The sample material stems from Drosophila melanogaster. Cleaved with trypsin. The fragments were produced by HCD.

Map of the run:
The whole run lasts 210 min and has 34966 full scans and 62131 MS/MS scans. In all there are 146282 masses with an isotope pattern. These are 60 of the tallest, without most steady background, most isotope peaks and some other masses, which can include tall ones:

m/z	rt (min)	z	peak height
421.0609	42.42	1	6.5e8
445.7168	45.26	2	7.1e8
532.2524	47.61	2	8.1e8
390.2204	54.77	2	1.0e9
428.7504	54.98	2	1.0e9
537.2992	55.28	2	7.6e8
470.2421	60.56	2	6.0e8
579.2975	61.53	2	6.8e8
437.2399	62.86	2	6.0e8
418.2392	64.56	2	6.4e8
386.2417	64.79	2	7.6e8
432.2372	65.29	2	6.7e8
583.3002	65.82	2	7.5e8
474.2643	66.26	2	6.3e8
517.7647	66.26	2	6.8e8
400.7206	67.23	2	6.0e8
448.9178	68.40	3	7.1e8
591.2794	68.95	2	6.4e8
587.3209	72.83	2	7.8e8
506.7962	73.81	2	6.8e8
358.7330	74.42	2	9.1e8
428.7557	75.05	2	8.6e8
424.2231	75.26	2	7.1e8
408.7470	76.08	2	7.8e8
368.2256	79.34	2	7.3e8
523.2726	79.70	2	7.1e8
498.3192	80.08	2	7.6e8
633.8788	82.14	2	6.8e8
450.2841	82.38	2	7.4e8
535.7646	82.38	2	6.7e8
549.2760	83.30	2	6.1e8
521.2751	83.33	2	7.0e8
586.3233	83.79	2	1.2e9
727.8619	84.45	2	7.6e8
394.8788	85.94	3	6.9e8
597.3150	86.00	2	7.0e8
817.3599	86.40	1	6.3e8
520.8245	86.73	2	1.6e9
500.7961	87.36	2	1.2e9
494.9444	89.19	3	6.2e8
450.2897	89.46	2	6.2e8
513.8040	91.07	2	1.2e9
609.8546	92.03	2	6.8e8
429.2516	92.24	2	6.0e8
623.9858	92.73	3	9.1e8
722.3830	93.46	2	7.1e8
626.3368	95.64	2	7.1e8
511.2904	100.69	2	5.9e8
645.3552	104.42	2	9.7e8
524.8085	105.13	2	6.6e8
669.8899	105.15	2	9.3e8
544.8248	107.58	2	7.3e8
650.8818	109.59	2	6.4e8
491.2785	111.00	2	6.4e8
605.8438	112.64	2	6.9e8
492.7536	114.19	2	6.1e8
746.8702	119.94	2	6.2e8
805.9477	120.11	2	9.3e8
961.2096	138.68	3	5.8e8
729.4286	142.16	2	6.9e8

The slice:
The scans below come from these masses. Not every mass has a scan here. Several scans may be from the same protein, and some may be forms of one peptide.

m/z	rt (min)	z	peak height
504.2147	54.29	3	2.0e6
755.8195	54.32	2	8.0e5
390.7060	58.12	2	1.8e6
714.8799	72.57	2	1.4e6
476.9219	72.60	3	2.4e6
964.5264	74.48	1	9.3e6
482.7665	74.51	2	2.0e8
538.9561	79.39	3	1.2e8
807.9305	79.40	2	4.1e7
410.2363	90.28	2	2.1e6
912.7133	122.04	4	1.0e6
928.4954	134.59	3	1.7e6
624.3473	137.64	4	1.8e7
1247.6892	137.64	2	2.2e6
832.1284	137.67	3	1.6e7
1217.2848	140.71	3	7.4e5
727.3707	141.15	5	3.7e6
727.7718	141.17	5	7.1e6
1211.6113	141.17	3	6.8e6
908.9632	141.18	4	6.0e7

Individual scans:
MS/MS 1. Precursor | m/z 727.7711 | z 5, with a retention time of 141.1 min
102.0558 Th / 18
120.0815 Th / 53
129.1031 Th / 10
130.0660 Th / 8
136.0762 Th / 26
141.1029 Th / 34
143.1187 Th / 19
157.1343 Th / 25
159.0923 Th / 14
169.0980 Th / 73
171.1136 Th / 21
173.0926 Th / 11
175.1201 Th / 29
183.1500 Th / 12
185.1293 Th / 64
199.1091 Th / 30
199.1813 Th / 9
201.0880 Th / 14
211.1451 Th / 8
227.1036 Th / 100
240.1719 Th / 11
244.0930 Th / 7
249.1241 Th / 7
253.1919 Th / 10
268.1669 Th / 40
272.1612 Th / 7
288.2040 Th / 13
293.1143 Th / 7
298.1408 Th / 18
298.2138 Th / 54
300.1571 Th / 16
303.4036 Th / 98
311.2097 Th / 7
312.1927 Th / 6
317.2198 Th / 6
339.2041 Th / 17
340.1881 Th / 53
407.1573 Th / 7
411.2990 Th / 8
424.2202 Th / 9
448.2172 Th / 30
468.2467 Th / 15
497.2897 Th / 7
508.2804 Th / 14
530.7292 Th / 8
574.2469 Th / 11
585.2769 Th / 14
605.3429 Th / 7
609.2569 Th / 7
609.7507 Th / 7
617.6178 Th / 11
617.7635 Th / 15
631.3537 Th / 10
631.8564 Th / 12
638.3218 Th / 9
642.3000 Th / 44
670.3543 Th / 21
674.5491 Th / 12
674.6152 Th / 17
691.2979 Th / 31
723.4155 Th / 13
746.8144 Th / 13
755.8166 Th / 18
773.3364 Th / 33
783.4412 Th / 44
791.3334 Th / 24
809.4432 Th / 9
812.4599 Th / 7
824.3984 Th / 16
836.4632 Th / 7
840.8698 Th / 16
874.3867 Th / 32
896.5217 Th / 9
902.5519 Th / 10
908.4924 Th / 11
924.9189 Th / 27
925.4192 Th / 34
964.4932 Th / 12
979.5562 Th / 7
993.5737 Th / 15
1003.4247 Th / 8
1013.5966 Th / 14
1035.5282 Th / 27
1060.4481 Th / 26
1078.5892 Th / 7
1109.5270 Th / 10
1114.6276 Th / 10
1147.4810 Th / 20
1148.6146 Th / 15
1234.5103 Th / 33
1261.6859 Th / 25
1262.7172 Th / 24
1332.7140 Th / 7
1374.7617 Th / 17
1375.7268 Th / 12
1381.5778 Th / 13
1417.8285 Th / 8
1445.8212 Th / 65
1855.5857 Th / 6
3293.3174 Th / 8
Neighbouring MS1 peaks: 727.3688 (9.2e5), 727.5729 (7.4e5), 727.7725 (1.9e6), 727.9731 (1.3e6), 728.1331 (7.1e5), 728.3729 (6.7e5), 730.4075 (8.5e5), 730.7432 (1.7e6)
What it could be:
#1 LALLSTFRPDFLAPELPAVAEFSSGETMGHSADR with an M+2 precursor (confidence 99%)
Source protein: acetyl-CoA C-acyltransferase (Mtpbeta, Q9W1H8)
Identified fragments:
m/z 102.0558: imm(E)
m/z 120.0815: imm(F)
m/z 141.1029: internal AP-CO
m/z 143.1187: internal AV-CO
m/z 157.1343: a2+
m/z 169.0980: internal AP
m/z 171.1136: internal AV
m/z 173.0926: internal AE-CO
m/z 175.1201: y1+
m/z 183.1500: internal LP-CO
m/z 185.1293: b2+
m/z 199.1091: internal PE-CO
m/z 201.0880: internal AE
m/z 211.1451: internal LP
m/z 227.1036: internal PE
m/z 249.1241: internal TF
m/z 268.1669: internal PAV
m/z 298.1408: internal APE
m/z 298.2138: b3+
m/z 300.1571: internal VAE
m/z 339.2041: internal PAVA
m/z 340.1881: internal PEL
m/z 411.2990: b4+
m/z 448.2172: y4+
m/z 468.2467: internal PAVAE
m/z 508.2804: internal PELPA
m/z 530.7292: y10++
m/z 574.2469: y11++
m/z 585.2769: y5+
m/z 609.2569: y12-NH3++
m/z 617.7635: y12++
m/z 631.3537: b11++
m/z 631.8564: b11++ iso1
m/z 642.3000: y6+
m/z 691.2979: y13++
m/z 723.4155: b13++
m/z 746.8144: y14-H2O++
m/z 755.8166: y14++
m/z 773.3364: y7+
m/z 791.3334: y15++
m/z 836.4632: b15++
m/z 840.8698: y16++
m/z 874.3867: y8+
m/z 902.5519: b8+
m/z 924.9189: y18++
m/z 925.4192: y18++ iso1
m/z 1003.4247: y9+
m/z 1060.4481: y10+
m/z 1114.6276: b10+
m/z 1147.4810: y11+
m/z 1234.5103: y12+
m/z 1261.6859: b11+
m/z 1381.5778: y13+
m/z 1417.8285: a13+
m/z 1445.8212: b13+

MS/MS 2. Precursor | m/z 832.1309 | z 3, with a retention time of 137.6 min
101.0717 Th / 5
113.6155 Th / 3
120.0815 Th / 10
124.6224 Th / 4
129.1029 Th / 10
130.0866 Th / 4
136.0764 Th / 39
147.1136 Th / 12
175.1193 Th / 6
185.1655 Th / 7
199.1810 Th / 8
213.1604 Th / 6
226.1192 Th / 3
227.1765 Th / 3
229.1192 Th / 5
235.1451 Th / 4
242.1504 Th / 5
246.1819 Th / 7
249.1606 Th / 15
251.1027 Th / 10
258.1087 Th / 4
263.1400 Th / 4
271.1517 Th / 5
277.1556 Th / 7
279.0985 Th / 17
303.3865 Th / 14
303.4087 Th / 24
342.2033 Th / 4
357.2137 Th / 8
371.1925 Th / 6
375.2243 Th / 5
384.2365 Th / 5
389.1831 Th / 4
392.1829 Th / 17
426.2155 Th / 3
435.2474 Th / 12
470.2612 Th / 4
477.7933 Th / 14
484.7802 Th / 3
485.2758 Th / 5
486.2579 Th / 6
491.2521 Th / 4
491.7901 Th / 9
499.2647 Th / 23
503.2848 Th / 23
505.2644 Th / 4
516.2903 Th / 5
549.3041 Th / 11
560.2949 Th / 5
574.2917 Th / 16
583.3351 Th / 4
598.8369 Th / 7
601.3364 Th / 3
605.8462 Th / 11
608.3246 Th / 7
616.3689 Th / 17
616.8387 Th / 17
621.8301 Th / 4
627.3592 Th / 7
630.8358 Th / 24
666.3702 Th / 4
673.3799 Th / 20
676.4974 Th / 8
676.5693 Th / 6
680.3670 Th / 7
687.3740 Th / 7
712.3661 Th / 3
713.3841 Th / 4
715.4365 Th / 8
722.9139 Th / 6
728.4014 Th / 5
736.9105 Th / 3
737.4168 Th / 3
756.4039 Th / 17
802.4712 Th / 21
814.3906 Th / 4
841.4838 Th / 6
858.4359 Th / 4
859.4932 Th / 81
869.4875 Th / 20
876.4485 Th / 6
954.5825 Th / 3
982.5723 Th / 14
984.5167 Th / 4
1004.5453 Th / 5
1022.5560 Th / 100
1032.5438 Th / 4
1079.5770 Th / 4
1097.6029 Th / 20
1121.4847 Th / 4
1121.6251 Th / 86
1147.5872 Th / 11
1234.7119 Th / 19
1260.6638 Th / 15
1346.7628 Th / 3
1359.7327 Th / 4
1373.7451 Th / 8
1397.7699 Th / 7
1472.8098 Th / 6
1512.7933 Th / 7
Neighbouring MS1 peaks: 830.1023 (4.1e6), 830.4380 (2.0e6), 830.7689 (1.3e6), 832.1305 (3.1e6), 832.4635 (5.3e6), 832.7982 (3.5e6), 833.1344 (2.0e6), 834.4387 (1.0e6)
What it could be:
#1 NRLDKELIDYIVYGSVIQEVK (confidence 99%)
Source protein: acetyl-CoA C-acyltransferase (Mtpbeta, Q9W1H8)
Identified fragments:
m/z 101.0717: imm(Q)
m/z 129.1029: y1-H2O+
m/z 130.0866: y1-NH3+
m/z 136.0764: imm(Y)
m/z 147.1136: y1+
m/z 185.1655: internal IV-CO
m/z 199.1810: internal LI-CO
m/z 213.1604: internal IV
m/z 227.1765: internal LI
m/z 229.1192: internal LD
m/z 235.1451: internal VY-CO
m/z 242.1504: internal IQ
m/z 246.1819: y2+
m/z 249.1606: internal YI-CO
m/z 251.1027: internal DY-CO
m/z 258.1087: internal QE
m/z 263.1400: internal VY
m/z 271.1517: b2+
m/z 277.1556: internal YI
m/z 279.0985: internal DY
m/z 342.2033: internal LID
m/z 357.2137: y3-H2O+
m/z 371.1925: internal IQE
m/z 375.2243: y3+
m/z 384.2365: b3+
m/z 392.1829: internal IDY
m/z 435.2474: b7++
m/z 470.2612: internal VIQE
m/z 485.2758: y4-H2O+
m/z 486.2579: y4-NH3+
m/z 491.2521: internal DYIV
m/z 491.7901: b8++
m/z 499.2647: b4+
m/z 503.2848: y4+
m/z 505.2644: internal LIDY
m/z 549.3041: b9++
m/z 616.3689: y5+
m/z 621.8301: b10-H2O++
m/z 627.3592: b5+
m/z 630.8358: b10++
m/z 687.3740: b11++
m/z 715.4365: y6+
m/z 728.4014: b12-NH3++
m/z 736.9105: b12++
m/z 737.4168: b12++ iso1
m/z 756.4039: b6+
m/z 802.4712: y7+
m/z 841.4838: y8-H2O+
m/z 859.4932: y8+
m/z 869.4875: b7+
m/z 954.5825: a8+
m/z 982.5723: b8+
m/z 1004.5453: y9-H2O+
m/z 1022.5560: y9+
m/z 1097.6029: b9+
m/z 1121.6251: y10+
m/z 1234.7119: y11+
m/z 1260.6638: b10+
m/z 1373.7451: b11+
m/z 1397.7699: y12+
m/z 1472.8098: b12+
m/z 1512.7933: y13+

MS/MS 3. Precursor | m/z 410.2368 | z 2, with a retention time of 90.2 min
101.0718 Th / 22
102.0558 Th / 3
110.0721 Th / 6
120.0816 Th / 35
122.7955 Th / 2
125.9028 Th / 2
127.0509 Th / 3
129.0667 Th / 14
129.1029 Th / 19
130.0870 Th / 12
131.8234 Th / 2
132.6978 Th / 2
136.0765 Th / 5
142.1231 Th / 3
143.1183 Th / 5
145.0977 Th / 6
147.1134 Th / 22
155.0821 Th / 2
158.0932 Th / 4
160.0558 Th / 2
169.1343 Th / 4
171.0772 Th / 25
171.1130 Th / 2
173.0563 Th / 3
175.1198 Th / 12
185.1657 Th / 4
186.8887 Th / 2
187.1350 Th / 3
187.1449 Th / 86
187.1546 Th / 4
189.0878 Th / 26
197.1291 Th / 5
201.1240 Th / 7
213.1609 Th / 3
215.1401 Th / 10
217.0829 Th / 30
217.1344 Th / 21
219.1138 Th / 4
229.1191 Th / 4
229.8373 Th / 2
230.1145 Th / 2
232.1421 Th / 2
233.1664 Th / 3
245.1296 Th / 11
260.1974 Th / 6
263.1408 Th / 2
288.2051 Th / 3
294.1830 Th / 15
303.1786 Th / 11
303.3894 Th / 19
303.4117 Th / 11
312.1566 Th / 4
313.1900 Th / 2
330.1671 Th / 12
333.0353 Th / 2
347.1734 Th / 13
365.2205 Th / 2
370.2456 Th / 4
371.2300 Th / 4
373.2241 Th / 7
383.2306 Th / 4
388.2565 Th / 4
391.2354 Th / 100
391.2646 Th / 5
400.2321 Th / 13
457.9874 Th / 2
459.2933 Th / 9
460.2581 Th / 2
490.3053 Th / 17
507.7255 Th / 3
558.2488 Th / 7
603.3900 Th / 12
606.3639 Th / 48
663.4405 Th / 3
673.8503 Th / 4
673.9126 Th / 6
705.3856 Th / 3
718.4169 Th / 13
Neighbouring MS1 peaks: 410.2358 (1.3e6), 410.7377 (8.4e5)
What it could be:
#1 TDLVPFK (confidence 99%)
Source protein: acetyl-CoA C-acyltransferase (Mtpbeta, Q9W1H8)
Identified fragments:
m/z 120.0816: imm(F)
m/z 129.1029: y1-H2O+
m/z 130.0870: y1-NH3+
m/z 147.1134: y1+
m/z 189.0878: a2+
m/z 217.0829: b2+
m/z 294.1830: y2+
m/z 312.1566: b3-H2O+
m/z 330.1671: b3+
m/z 373.2241: y3-H2O+
m/z 391.2354: y3+
m/z 490.3053: y4+
m/z 603.3900: y5+
m/z 718.4169: y6+

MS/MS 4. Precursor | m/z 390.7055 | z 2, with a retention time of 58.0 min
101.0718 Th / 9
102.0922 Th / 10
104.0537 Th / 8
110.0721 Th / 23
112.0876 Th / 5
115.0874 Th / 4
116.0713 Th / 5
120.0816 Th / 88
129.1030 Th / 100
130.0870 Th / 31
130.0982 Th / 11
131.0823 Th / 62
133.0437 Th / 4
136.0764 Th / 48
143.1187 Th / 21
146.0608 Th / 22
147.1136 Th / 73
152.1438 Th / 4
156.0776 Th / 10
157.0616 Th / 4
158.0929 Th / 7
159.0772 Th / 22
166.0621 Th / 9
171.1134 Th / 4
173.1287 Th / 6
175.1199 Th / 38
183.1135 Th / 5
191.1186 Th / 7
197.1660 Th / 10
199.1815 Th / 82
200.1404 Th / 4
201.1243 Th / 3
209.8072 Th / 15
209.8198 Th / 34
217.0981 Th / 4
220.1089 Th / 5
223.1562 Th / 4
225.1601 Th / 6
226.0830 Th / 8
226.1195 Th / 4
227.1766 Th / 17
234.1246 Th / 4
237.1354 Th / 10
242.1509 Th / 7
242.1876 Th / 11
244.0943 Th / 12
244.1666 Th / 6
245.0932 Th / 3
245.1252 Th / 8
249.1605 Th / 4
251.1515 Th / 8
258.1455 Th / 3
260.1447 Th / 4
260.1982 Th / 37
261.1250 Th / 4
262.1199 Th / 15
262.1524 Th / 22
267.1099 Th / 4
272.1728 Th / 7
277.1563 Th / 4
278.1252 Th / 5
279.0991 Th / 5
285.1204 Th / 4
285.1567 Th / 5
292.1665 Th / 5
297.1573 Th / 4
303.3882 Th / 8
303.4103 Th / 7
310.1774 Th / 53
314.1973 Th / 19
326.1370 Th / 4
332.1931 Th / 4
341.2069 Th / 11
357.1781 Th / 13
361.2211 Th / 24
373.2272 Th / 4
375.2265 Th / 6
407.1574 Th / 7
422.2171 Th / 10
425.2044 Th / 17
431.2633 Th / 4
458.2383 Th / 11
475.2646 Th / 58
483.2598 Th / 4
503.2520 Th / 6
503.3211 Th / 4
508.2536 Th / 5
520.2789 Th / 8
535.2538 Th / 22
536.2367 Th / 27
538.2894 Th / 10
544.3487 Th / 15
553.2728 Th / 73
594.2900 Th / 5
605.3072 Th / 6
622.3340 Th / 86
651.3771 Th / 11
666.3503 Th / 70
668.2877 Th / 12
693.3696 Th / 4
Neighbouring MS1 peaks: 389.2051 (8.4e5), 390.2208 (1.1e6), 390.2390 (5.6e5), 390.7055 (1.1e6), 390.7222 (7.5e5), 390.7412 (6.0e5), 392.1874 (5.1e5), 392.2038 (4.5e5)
What it could be:
#1 SAFNVSR (confidence 99%)
Source protein: acetyl-CoA C-acyltransferase (Mtpbeta, Q9W1H8)
Identified fragments:
m/z 112.0876: imm(R-NH3)
m/z 120.0816: imm(F)
m/z 131.0823: a2+
m/z 158.0929: y1-NH3+
m/z 159.0772: b2+
m/z 175.1199: y1+
m/z 245.1252: y2-NH3+
m/z 262.1524: y2+
m/z 361.2211: y3+
m/z 458.2383: y4-NH3+
m/z 475.2646: y4+
m/z 605.3072: y5-NH3+
m/z 622.3340: y5+
m/z 693.3696: y6+

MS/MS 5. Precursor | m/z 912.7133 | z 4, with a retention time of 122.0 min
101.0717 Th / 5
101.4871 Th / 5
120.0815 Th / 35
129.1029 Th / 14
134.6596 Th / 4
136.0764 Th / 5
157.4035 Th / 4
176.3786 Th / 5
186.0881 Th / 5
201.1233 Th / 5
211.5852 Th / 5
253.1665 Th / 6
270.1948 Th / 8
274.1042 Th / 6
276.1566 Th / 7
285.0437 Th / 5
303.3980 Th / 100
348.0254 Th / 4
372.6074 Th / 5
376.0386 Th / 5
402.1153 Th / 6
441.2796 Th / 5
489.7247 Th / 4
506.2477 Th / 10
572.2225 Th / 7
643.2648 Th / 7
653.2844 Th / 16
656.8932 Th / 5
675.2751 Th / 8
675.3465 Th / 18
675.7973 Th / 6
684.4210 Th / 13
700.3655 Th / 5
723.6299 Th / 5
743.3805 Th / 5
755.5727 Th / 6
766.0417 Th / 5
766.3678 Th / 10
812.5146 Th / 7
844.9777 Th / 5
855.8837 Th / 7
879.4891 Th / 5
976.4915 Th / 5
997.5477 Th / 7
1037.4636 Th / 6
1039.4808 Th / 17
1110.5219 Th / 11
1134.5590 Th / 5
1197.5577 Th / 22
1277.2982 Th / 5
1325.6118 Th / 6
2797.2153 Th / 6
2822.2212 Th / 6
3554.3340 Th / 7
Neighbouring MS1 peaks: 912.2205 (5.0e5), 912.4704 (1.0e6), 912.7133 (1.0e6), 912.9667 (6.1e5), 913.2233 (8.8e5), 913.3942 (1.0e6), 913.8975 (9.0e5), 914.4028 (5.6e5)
What it could be:
#1 LRPAFVKPYGTVTAANASFLTDGASAC[+57.0215]IIM[+15.9949]TEEK with an M+2 precursor (confidence 60%)
#2 LRPAFVKPYGTVTAAN[+0.9840]ASFLTDGASAC[+57.0215]IIM[+15.9949]TEEK with an M+1 precursor (confidence 25%)
Either deamidation, or the instrument picked a heavier isotope.
Source protein: acetyl-CoA C-acyltransferase (Mtpbeta, Q9W1H8)
Identified fragments under the best match:
m/z 120.0815: imm(F)
m/z 129.1029: y1-H2O+
m/z 136.0764: imm(Y)
m/z 253.1665: b2-NH3+
m/z 270.1948: b2+
m/z 274.1042: internal TDG
m/z 276.1566: y2+
m/z 506.2477: y4+
m/z 653.2844: y5+
m/z 684.4210: b6+
m/z 766.3678: y6+
m/z 812.5146: b7+
m/z 879.4891: b17++
m/z 1039.4808: y8+
m/z 1110.5219: y9+
m/z 1197.5577: y10+
m/z 1325.6118: y12+

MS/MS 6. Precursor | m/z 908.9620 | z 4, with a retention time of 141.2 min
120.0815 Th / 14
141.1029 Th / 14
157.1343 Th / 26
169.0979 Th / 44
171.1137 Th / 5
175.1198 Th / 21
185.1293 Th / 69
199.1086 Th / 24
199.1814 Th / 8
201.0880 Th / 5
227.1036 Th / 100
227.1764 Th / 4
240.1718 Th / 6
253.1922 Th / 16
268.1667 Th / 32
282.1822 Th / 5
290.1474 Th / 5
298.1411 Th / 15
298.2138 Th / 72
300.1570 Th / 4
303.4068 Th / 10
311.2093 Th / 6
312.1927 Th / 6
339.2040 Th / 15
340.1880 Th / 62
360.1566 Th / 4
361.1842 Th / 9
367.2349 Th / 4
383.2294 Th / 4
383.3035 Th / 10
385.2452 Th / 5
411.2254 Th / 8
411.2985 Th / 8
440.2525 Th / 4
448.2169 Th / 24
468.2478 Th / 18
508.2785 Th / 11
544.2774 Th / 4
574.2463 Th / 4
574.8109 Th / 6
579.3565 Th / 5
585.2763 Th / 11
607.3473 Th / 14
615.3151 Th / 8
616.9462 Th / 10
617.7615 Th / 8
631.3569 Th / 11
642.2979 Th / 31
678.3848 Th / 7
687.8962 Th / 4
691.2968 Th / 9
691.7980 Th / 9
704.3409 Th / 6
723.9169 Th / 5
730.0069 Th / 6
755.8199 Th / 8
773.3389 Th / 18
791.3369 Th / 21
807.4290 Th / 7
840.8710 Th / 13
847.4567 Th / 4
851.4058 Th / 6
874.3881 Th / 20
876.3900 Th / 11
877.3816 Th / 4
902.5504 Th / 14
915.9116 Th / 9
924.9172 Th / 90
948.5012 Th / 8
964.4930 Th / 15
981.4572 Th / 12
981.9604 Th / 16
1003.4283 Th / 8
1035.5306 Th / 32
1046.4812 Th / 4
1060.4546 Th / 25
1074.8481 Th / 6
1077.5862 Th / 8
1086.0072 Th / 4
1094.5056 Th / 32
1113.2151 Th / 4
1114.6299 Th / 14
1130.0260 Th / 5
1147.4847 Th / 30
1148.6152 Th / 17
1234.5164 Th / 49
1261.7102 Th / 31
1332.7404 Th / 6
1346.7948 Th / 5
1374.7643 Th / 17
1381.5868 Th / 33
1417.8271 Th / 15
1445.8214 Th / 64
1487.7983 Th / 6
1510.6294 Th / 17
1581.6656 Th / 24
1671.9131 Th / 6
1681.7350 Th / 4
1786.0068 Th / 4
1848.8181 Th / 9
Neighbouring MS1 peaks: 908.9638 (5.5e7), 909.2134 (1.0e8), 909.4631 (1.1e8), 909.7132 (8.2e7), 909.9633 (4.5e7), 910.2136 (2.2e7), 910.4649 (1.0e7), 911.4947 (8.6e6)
What it could be:
#1 LALLSTFRPDFLAPELPAVAEFSSGETMGHSADR (confidence 99%)
Source protein: acetyl-CoA C-acyltransferase (Mtpbeta, Q9W1H8)
Identified fragments:
m/z 120.0815: imm(F)
m/z 141.1029: internal AP-CO
m/z 157.1343: a2+
m/z 169.0979: internal AP
m/z 171.1137: internal AV
m/z 175.1198: y1+
m/z 185.1293: b2+
m/z 199.1086: internal PE-CO
m/z 199.1814: internal LL-CO
m/z 201.0880: internal AE
m/z 227.1036: internal PE
m/z 227.1764: internal LL
m/z 268.1667: internal PAV
m/z 282.1822: internal LAP
m/z 290.1474: y2+
m/z 298.1411: internal APE
m/z 298.2138: b3+
m/z 300.1570: internal VAE
m/z 339.2040: internal PAVA
m/z 340.1880: internal PEL
m/z 360.1566: internal PDF
m/z 361.1842: y3+
m/z 383.3035: a4+
m/z 385.2452: internal ALLS
m/z 411.2254: internal LAPE
m/z 411.2985: b4+
m/z 448.2169: y4+
m/z 468.2478: internal PAVAE
m/z 508.2785: internal PELPA
m/z 544.2774: internal PDFLA
m/z 574.2463: y11++
m/z 585.2763: y5+
m/z 607.3473: internal PELPAV
m/z 615.3151: internal PAVAEF
m/z 616.9462: y18+++
m/z 617.7615: y12++
m/z 631.3569: b11++
m/z 642.2979: y6+
m/z 687.8962: b12++
m/z 691.2968: y13++
m/z 691.7980: y13++ iso1
m/z 730.0069: y21+++
m/z 755.8199: y14++
m/z 773.3389: y7+
m/z 791.3369: y15++
m/z 840.8710: y16++
m/z 874.3881: y8+
m/z 876.3900: y17++
m/z 902.5504: b8+
m/z 915.9116: y18-H2O++
m/z 924.9172: y18++
m/z 981.4572: y19++
m/z 981.9604: y19++ iso1
m/z 1003.4283: y9+
m/z 1060.4546: y10+
m/z 1074.8481: y30+++
m/z 1094.5056: y21++
m/z 1114.6299: b10+
m/z 1130.0260: y22++
m/z 1147.4847: y11+
m/z 1234.5164: y12+
m/z 1261.7102: b11+
m/z 1381.5868: y13+
m/z 1417.8271: a13+
m/z 1445.8214: b13+
m/z 1510.6294: y14+
m/z 1581.6656: y15+
m/z 1671.9131: b15+
m/z 1848.8181: y18+

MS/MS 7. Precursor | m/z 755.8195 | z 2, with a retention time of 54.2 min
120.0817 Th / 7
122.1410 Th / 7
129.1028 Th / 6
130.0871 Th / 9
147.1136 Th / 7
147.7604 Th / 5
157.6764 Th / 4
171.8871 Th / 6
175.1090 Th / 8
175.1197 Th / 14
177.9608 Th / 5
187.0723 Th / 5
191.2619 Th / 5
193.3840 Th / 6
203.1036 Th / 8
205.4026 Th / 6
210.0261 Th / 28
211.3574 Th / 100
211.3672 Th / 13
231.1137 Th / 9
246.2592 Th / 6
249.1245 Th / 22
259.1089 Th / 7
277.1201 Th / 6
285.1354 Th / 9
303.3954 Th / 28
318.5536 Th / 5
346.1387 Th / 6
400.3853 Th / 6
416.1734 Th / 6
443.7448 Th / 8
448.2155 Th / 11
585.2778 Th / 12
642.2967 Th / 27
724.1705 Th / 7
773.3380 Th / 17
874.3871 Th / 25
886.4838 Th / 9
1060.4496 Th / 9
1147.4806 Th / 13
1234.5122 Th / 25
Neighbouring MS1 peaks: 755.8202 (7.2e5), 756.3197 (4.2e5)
Against scan 6, the neutral mass is about 2122.19 Da lighter. Recurring here: scan 6's y4+, y5+, y6+, y7+, y8+, y10+, y11+ and y12+.
What it could be:
#1 EFSSGETMGHSADR (confidence 99%)
Source protein: acetyl-CoA C-acyltransferase (Mtpbeta, Q9W1H8)
Identified fragments:
m/z 120.0817: imm(F)
m/z 175.1197: y1+
m/z 249.1245: a2+
m/z 259.1089: b2-H2O+
m/z 277.1201: b2+
m/z 346.1387: b3-H2O+
m/z 448.2155: y4+
m/z 585.2778: y5+
m/z 642.2967: y6+
m/z 773.3380: y7+
m/z 874.3871: y8+
m/z 1060.4496: y10+
m/z 1147.4806: y11+
m/z 1234.5122: y12+

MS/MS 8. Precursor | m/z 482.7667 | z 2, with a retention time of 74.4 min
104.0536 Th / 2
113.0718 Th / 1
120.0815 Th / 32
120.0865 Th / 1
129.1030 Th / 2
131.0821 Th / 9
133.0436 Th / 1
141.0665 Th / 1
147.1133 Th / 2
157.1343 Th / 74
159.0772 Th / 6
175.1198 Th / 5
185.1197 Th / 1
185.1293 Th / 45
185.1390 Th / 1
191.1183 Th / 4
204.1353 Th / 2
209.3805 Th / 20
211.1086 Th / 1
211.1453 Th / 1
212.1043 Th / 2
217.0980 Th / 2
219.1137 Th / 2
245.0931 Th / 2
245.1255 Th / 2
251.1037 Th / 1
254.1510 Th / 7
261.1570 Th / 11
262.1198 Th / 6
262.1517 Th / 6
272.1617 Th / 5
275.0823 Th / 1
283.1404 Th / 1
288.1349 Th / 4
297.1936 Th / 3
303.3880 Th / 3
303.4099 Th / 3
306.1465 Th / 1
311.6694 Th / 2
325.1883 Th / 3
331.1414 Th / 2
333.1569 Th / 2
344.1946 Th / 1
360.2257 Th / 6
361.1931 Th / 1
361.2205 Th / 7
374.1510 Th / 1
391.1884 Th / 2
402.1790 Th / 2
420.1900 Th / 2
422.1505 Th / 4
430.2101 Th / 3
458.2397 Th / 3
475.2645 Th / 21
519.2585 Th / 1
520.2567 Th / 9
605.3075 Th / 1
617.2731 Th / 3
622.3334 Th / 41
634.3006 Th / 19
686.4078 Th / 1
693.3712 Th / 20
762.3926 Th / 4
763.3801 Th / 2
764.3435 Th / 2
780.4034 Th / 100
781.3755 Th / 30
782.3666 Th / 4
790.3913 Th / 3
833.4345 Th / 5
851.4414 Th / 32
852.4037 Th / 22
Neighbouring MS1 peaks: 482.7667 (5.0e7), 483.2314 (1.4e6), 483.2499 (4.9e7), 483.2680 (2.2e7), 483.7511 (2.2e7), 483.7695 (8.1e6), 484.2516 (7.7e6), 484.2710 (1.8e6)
Against scan 4, the neutral mass is about 184.12 Da heavier. The peaks in common include that scan's y1+, y2+, y3+, y4+, y5+ and y6+.
What it could be:
#1 LASAFNVSR (confidence 99%)
Source protein: acetyl-CoA C-acyltransferase (Mtpbeta, Q9W1H8)
Identified fragments:
m/z 120.0815: imm(F)
m/z 131.0821: internal AS-CO
m/z 141.0665: internal AS-H2O
m/z 157.1343: a2+
m/z 159.0772: internal AS
m/z 175.1198: y1+
m/z 185.1293: b2+
m/z 191.1183: internal AF-CO
m/z 219.1137: internal AF
m/z 245.1255: y2-NH3+
m/z 254.1510: b3-H2O+
m/z 262.1198: internal FN
m/z 262.1517: y2+
m/z 272.1617: b3+
m/z 288.1349: internal SAF-H2O
m/z 306.1465: internal SAF
m/z 311.6694: y5++
m/z 325.1883: b4-H2O+
m/z 333.1569: internal AFN
m/z 344.1946: y3-NH3+
m/z 361.2205: y3+
m/z 420.1900: internal SAFN
m/z 458.2397: y4-NH3+
m/z 475.2645: y4+
m/z 605.3075: y5-NH3+
m/z 622.3334: y5+
m/z 693.3712: y6+
m/z 762.3926: y7-H2O+
m/z 763.3801: y7-NH3+
m/z 780.4034: y7+
m/z 833.4345: y8-H2O+
m/z 851.4414: y8+
Looks chimeric with: LAFNC[+57.0215]VGGK (2+), giving y1+ 147.1133, y2+ 204.1353, y3+ 261.1570, y4+ 360.2257, y5+ 520.2567, y6+ 634.3006, y8+ 852.4037

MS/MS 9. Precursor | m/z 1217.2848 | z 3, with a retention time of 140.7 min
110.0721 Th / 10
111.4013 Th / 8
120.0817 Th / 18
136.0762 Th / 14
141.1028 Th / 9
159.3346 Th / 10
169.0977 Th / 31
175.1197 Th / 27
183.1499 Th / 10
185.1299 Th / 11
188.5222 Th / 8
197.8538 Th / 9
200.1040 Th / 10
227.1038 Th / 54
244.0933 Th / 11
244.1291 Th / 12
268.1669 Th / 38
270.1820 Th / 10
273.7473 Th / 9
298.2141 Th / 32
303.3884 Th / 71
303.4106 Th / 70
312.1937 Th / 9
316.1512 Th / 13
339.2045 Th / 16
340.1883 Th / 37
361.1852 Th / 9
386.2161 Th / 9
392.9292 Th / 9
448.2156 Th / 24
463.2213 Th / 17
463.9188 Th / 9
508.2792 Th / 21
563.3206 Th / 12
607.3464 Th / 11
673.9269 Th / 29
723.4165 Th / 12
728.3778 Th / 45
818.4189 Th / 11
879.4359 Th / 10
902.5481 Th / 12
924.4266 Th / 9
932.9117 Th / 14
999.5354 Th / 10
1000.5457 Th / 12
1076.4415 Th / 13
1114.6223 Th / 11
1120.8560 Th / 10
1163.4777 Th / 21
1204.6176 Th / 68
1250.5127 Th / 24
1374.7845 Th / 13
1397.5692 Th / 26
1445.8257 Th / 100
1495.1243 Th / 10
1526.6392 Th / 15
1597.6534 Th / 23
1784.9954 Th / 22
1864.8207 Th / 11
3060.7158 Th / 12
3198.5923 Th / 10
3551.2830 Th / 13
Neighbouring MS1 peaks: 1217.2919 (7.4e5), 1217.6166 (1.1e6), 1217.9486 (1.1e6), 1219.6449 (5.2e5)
What it could be:
#1 LALLSTFRPDFLAPELPAVAEFSSGETM[+15.9949]GHSADR with an M+1 precursor (confidence 90%)
Source protein: acetyl-CoA C-acyltransferase (Mtpbeta, Q9W1H8)
Identified fragments:
m/z 110.0721: imm(H)
m/z 120.0817: imm(F)
m/z 175.1197: y1+
m/z 185.1299: b2+
m/z 268.1669: internal PAV
m/z 298.2141: b3+
m/z 339.2045: internal PAVA
m/z 340.1883: internal PEL
m/z 361.1852: y3+
m/z 448.2156: y4+
m/z 508.2792: internal PELPA
m/z 607.3464: internal PELPAV
m/z 723.4165: b13++
m/z 902.5481: b8+
m/z 932.9117: y18++
m/z 1076.4415: y10+
m/z 1114.6223: b10+
m/z 1163.4777: y11+
m/z 1250.5127: y12+
m/z 1374.7845: b12+
m/z 1397.5692: y13+
m/z 1445.8257: b13+
m/z 1526.6392: y14+
m/z 1597.6534: y15+
m/z 1784.9954: b16+
m/z 1864.8207: y18+

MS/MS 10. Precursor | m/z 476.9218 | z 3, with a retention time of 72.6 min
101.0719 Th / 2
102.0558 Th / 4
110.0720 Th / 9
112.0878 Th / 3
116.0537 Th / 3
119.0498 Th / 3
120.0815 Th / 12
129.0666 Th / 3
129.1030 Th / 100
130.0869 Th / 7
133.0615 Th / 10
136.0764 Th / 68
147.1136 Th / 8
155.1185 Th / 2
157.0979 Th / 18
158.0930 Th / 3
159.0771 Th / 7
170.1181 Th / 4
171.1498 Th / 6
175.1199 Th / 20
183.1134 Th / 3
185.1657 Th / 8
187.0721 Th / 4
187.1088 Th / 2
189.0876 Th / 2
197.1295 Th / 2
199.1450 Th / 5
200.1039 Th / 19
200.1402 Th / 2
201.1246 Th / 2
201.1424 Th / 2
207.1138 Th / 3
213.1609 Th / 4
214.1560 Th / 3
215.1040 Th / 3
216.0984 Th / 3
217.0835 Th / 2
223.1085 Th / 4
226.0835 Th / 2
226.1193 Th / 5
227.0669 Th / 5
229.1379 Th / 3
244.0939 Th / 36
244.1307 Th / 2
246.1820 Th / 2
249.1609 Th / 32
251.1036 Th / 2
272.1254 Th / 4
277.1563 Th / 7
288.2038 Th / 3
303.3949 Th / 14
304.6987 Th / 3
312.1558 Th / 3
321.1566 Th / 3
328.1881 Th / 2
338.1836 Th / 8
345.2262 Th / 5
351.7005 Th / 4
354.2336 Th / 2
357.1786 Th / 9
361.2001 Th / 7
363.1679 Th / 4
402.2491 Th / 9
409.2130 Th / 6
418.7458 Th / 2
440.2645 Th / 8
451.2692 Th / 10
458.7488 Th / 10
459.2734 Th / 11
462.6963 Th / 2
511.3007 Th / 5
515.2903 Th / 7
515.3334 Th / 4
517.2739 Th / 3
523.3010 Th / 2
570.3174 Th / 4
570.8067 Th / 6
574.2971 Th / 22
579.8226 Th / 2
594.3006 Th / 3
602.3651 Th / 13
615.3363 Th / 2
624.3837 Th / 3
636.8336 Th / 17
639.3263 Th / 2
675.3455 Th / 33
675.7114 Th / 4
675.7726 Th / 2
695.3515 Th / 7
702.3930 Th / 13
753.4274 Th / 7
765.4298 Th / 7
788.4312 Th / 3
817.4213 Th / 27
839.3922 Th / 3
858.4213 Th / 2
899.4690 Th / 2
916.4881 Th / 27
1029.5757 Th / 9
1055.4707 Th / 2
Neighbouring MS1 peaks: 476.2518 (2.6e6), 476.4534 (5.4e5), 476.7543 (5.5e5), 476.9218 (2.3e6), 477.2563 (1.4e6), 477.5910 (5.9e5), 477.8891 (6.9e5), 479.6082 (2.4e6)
What it could be:
#1 GVDQIVDKDNGIR (confidence 99%)
Source protein: acetyl-CoA C-acyltransferase (Mtpbeta, Q9W1H8)
Identified fragments:
m/z 101.0719: imm(Q)
m/z 112.0878: imm(R-NH3)
m/z 129.1030: a2+
m/z 157.0979: b2+
m/z 158.0930: y1-NH3+
m/z 175.1199: y1+
m/z 244.1307: a3+
m/z 272.1254: b3+
m/z 288.2038: y2+
m/z 328.1881: internal IVD
m/z 345.2262: y3+
m/z 351.7005: y6++
m/z 357.1786: internal DQI
m/z 409.2130: y7++
m/z 458.7488: y8++
m/z 459.2734: y4+
m/z 515.2903: y9++
m/z 570.3174: y10-H2O++
m/z 570.8067: y10-NH3++
m/z 574.2971: y5+
m/z 636.8336: y11++
m/z 702.3930: y6+
m/z 817.4213: y7+
m/z 899.4690: y8-NH3+
m/z 916.4881: y8+
m/z 1029.5757: y9+

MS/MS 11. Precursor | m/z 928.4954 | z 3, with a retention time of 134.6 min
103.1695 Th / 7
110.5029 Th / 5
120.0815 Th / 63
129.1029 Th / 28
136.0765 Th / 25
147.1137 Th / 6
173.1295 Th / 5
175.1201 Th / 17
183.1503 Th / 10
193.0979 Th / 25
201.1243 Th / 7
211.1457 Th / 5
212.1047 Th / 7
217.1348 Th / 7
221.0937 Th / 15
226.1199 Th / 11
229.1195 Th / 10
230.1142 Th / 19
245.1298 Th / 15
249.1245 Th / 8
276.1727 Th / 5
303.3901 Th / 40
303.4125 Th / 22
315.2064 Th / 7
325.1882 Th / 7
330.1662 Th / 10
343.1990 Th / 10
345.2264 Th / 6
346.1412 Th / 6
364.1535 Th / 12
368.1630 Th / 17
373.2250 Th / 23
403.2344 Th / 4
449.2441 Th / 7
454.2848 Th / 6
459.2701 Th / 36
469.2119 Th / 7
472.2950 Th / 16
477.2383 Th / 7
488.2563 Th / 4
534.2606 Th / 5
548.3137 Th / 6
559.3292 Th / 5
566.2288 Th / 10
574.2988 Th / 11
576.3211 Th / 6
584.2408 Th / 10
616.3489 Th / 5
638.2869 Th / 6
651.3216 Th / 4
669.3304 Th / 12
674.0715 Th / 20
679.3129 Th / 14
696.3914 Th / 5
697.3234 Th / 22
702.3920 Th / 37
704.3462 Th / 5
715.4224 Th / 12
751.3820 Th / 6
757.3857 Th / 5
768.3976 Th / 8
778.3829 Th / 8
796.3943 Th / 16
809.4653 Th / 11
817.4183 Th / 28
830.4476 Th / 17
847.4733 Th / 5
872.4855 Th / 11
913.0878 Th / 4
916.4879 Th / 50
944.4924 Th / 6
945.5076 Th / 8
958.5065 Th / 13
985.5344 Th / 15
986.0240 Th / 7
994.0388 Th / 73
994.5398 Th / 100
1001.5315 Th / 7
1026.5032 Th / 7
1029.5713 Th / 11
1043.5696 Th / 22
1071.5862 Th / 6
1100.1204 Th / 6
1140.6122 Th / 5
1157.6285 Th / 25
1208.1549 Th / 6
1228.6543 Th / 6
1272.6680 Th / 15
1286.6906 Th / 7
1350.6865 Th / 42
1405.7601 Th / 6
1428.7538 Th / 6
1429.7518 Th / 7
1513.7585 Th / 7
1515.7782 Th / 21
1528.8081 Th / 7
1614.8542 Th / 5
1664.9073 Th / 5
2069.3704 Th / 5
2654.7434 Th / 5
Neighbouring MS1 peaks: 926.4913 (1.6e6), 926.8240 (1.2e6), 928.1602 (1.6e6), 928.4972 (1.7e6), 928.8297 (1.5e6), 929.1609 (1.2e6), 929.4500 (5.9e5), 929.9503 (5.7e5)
What it could be:
#1 GYFTDLVPFKVSGVDQIVDKDNGIR with an M+1 precursor (confidence 99%)
Source protein: acetyl-CoA C-acyltransferase (Mtpbeta, Q9W1H8)
Identified fragments:
m/z 120.0815: imm(F)
m/z 136.0765: imm(Y)
m/z 175.1201: y1+
m/z 193.0979: a2+
m/z 201.1243: internal DL-CO
m/z 217.1348: internal PF-CO
m/z 221.0937: b2+
m/z 229.1195: internal DL
m/z 245.1298: internal PF
m/z 249.1245: internal FT
m/z 276.1727: internal FK
m/z 315.2064: internal KVS
m/z 330.1662: internal TDL
m/z 343.1990: internal VDK
m/z 345.2264: y3+
m/z 346.1412: internal FTD-H2O
m/z 364.1535: internal FTD
m/z 368.1630: b3+
m/z 373.2250: internal PFK
m/z 459.2701: y4+
m/z 469.2119: b4+
m/z 472.2950: internal VPFK
m/z 477.2383: internal FTDL
m/z 559.3292: internal PFKVS
m/z 566.2288: b5-H2O+
m/z 574.2988: y5+
m/z 584.2408: b5+
m/z 616.3489: internal PFKVSG
m/z 669.3304: a6+
m/z 679.3129: b6-H2O+
m/z 697.3234: b6+
m/z 702.3920: y6+
m/z 768.3976: a7+
m/z 778.3829: b7-H2O+
m/z 796.3943: b7+
m/z 817.4183: y7+
m/z 916.4879: y8+
m/z 945.5076: y17++
m/z 985.5344: y18-NH3++
m/z 994.0388: y18++
m/z 994.5398: y18++ iso1
m/z 1029.5713: y9+
m/z 1043.5696: y19++
m/z 1100.1204: y20++
m/z 1140.6122: y10-NH3+
m/z 1157.6285: y10+
m/z 1208.1549: y22++
m/z 1272.6680: y11+
m/z 1428.7538: y13+
m/z 1429.7518: y13+ iso1
m/z 1515.7782: y14+
m/z 1614.8542: y15+

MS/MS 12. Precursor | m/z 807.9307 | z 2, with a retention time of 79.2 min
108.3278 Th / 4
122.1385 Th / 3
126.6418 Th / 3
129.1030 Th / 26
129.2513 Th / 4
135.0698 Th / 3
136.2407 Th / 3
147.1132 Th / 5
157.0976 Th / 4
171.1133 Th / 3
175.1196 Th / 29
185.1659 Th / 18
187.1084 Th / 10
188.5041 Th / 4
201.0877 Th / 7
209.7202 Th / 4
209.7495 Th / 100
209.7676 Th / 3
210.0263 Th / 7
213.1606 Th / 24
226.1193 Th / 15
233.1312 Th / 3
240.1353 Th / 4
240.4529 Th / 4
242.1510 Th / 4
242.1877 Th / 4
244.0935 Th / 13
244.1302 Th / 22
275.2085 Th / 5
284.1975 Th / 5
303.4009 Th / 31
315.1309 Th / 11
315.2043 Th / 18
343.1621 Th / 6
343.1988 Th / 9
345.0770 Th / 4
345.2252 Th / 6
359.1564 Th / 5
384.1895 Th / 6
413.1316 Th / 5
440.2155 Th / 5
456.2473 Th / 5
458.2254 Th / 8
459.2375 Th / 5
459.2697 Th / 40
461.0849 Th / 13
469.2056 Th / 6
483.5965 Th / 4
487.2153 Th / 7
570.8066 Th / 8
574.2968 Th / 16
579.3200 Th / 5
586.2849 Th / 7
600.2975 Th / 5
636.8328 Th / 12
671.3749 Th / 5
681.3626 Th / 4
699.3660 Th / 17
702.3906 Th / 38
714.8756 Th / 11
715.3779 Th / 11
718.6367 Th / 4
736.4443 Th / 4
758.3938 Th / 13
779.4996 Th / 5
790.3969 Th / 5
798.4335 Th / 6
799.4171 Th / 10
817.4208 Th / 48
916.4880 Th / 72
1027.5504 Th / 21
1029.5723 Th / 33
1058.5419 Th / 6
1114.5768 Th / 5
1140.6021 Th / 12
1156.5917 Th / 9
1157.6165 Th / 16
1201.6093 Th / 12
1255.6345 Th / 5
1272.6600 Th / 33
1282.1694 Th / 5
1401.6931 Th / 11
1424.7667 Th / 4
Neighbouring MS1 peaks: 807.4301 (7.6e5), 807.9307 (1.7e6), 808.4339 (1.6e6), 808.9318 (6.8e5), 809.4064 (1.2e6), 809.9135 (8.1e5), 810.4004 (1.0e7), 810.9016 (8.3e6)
Relative to scan 10, the neutral mass is about 186.10 Da heavier. Shared peaks include scan 10's y3+, y4+, y5+, y6+, y7+, y8+, y9+ and y11++. Shifted by that mass: scan 10's b2+ to 343.1988 (b4+ here), b3+ to 458.2254 (b5+ here).
What it could be:
#1 VSGVDQIVDKDNGIR (confidence 99%)
Source protein: acetyl-CoA C-acyltransferase (Mtpbeta, Q9W1H8)
Identified fragments:
m/z 129.1030: internal GV-CO
m/z 157.0976: internal GV
m/z 171.1133: internal GI
m/z 175.1196: y1+
m/z 185.1659: internal IV-CO
m/z 187.1084: b2+
m/z 213.1606: internal IV
m/z 226.1193: b3-H2O+
m/z 242.1510: internal QI
m/z 244.0935: internal DQ
m/z 244.1302: b3+
m/z 315.2043: a4+
m/z 343.1621: internal VDQ
m/z 343.1988: b4+
m/z 345.2252: y3+
m/z 359.1564: internal DKD
m/z 440.2155: b5-H2O+
m/z 456.2473: internal VDQI
m/z 458.2254: b5+
m/z 459.2697: y4+
m/z 570.8066: y10-NH3++
m/z 574.2968: y5+
m/z 579.3200: y10++
m/z 586.2849: b6+
m/z 636.8328: y11++
m/z 671.3749: a7+
m/z 681.3626: b7-H2O+
m/z 699.3660: b7+
m/z 702.3906: y6+
m/z 714.8756: y13++
m/z 715.3779: y13++ iso1
m/z 758.3938: y14++
m/z 798.4335: b8+
m/z 799.4171: prec-NH3++
m/z 817.4208: y7+
m/z 916.4880: y8+
m/z 1029.5723: y9+
m/z 1140.6021: y10-NH3+
m/z 1156.5917: b11+
m/z 1255.6345: y11-NH3+
m/z 1272.6600: y11+

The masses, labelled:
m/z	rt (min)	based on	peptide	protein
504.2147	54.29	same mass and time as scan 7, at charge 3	EFSSGETMGHSADR	Mtpbeta
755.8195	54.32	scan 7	EFSSGETMGHSADR	Mtpbeta
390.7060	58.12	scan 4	SAFNVSR	Mtpbeta
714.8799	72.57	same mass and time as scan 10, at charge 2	GVDQIVDKDNGIR	Mtpbeta
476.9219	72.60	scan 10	GVDQIVDKDNGIR	Mtpbeta
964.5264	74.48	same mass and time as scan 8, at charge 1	LASAFNVSR	Mtpbeta
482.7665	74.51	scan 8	LASAFNVSR	Mtpbeta
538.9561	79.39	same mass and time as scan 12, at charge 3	VSGVDQIVDKDNGIR	Mtpbeta
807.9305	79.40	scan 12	VSGVDQIVDKDNGIR	Mtpbeta
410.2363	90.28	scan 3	TDLVPFK	Mtpbeta
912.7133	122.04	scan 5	LRPAFVKPYGTVTAANASFLTDGASAC[+57.0215]IIM[+15.9949]TEEK with an M+2 precursor (uncertain)	Mtpbeta
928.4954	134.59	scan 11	GYFTDLVPFKVSGVDQIVDKDNGIR with an M+1 precursor	Mtpbeta
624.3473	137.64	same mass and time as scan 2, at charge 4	NRLDKELIDYIVYGSVIQEVK	Mtpbeta
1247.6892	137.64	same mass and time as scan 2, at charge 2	NRLDKELIDYIVYGSVIQEVK	Mtpbeta
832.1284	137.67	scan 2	NRLDKELIDYIVYGSVIQEVK	Mtpbeta
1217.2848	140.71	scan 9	LALLSTFRPDFLAPELPAVAEFSSGETM[+15.9949]GHSADR with an M+1 precursor	Mtpbeta
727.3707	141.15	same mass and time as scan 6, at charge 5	LALLSTFRPDFLAPELPAVAEFSSGETMGHSADR	Mtpbeta
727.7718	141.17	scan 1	LALLSTFRPDFLAPELPAVAEFSSGETMGHSADR with an M+2 precursor	Mtpbeta
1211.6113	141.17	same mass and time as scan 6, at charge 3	LALLSTFRPDFLAPELPAVAEFSSGETMGHSADR	Mtpbeta
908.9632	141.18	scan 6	LALLSTFRPDFLAPELPAVAEFSSGETMGHSADR	Mtpbeta

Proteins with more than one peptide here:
- Scans 1, 2, 3, 4, 5, 6, 7, 8, 9, 10, 11 and 12: 10 peptides of acetyl-CoA C-acyltransferase (Mtpbeta, Q9W1H8). These scans cover residues 81-101, 186-228, 249-273 and 283-316 of its 469 residues.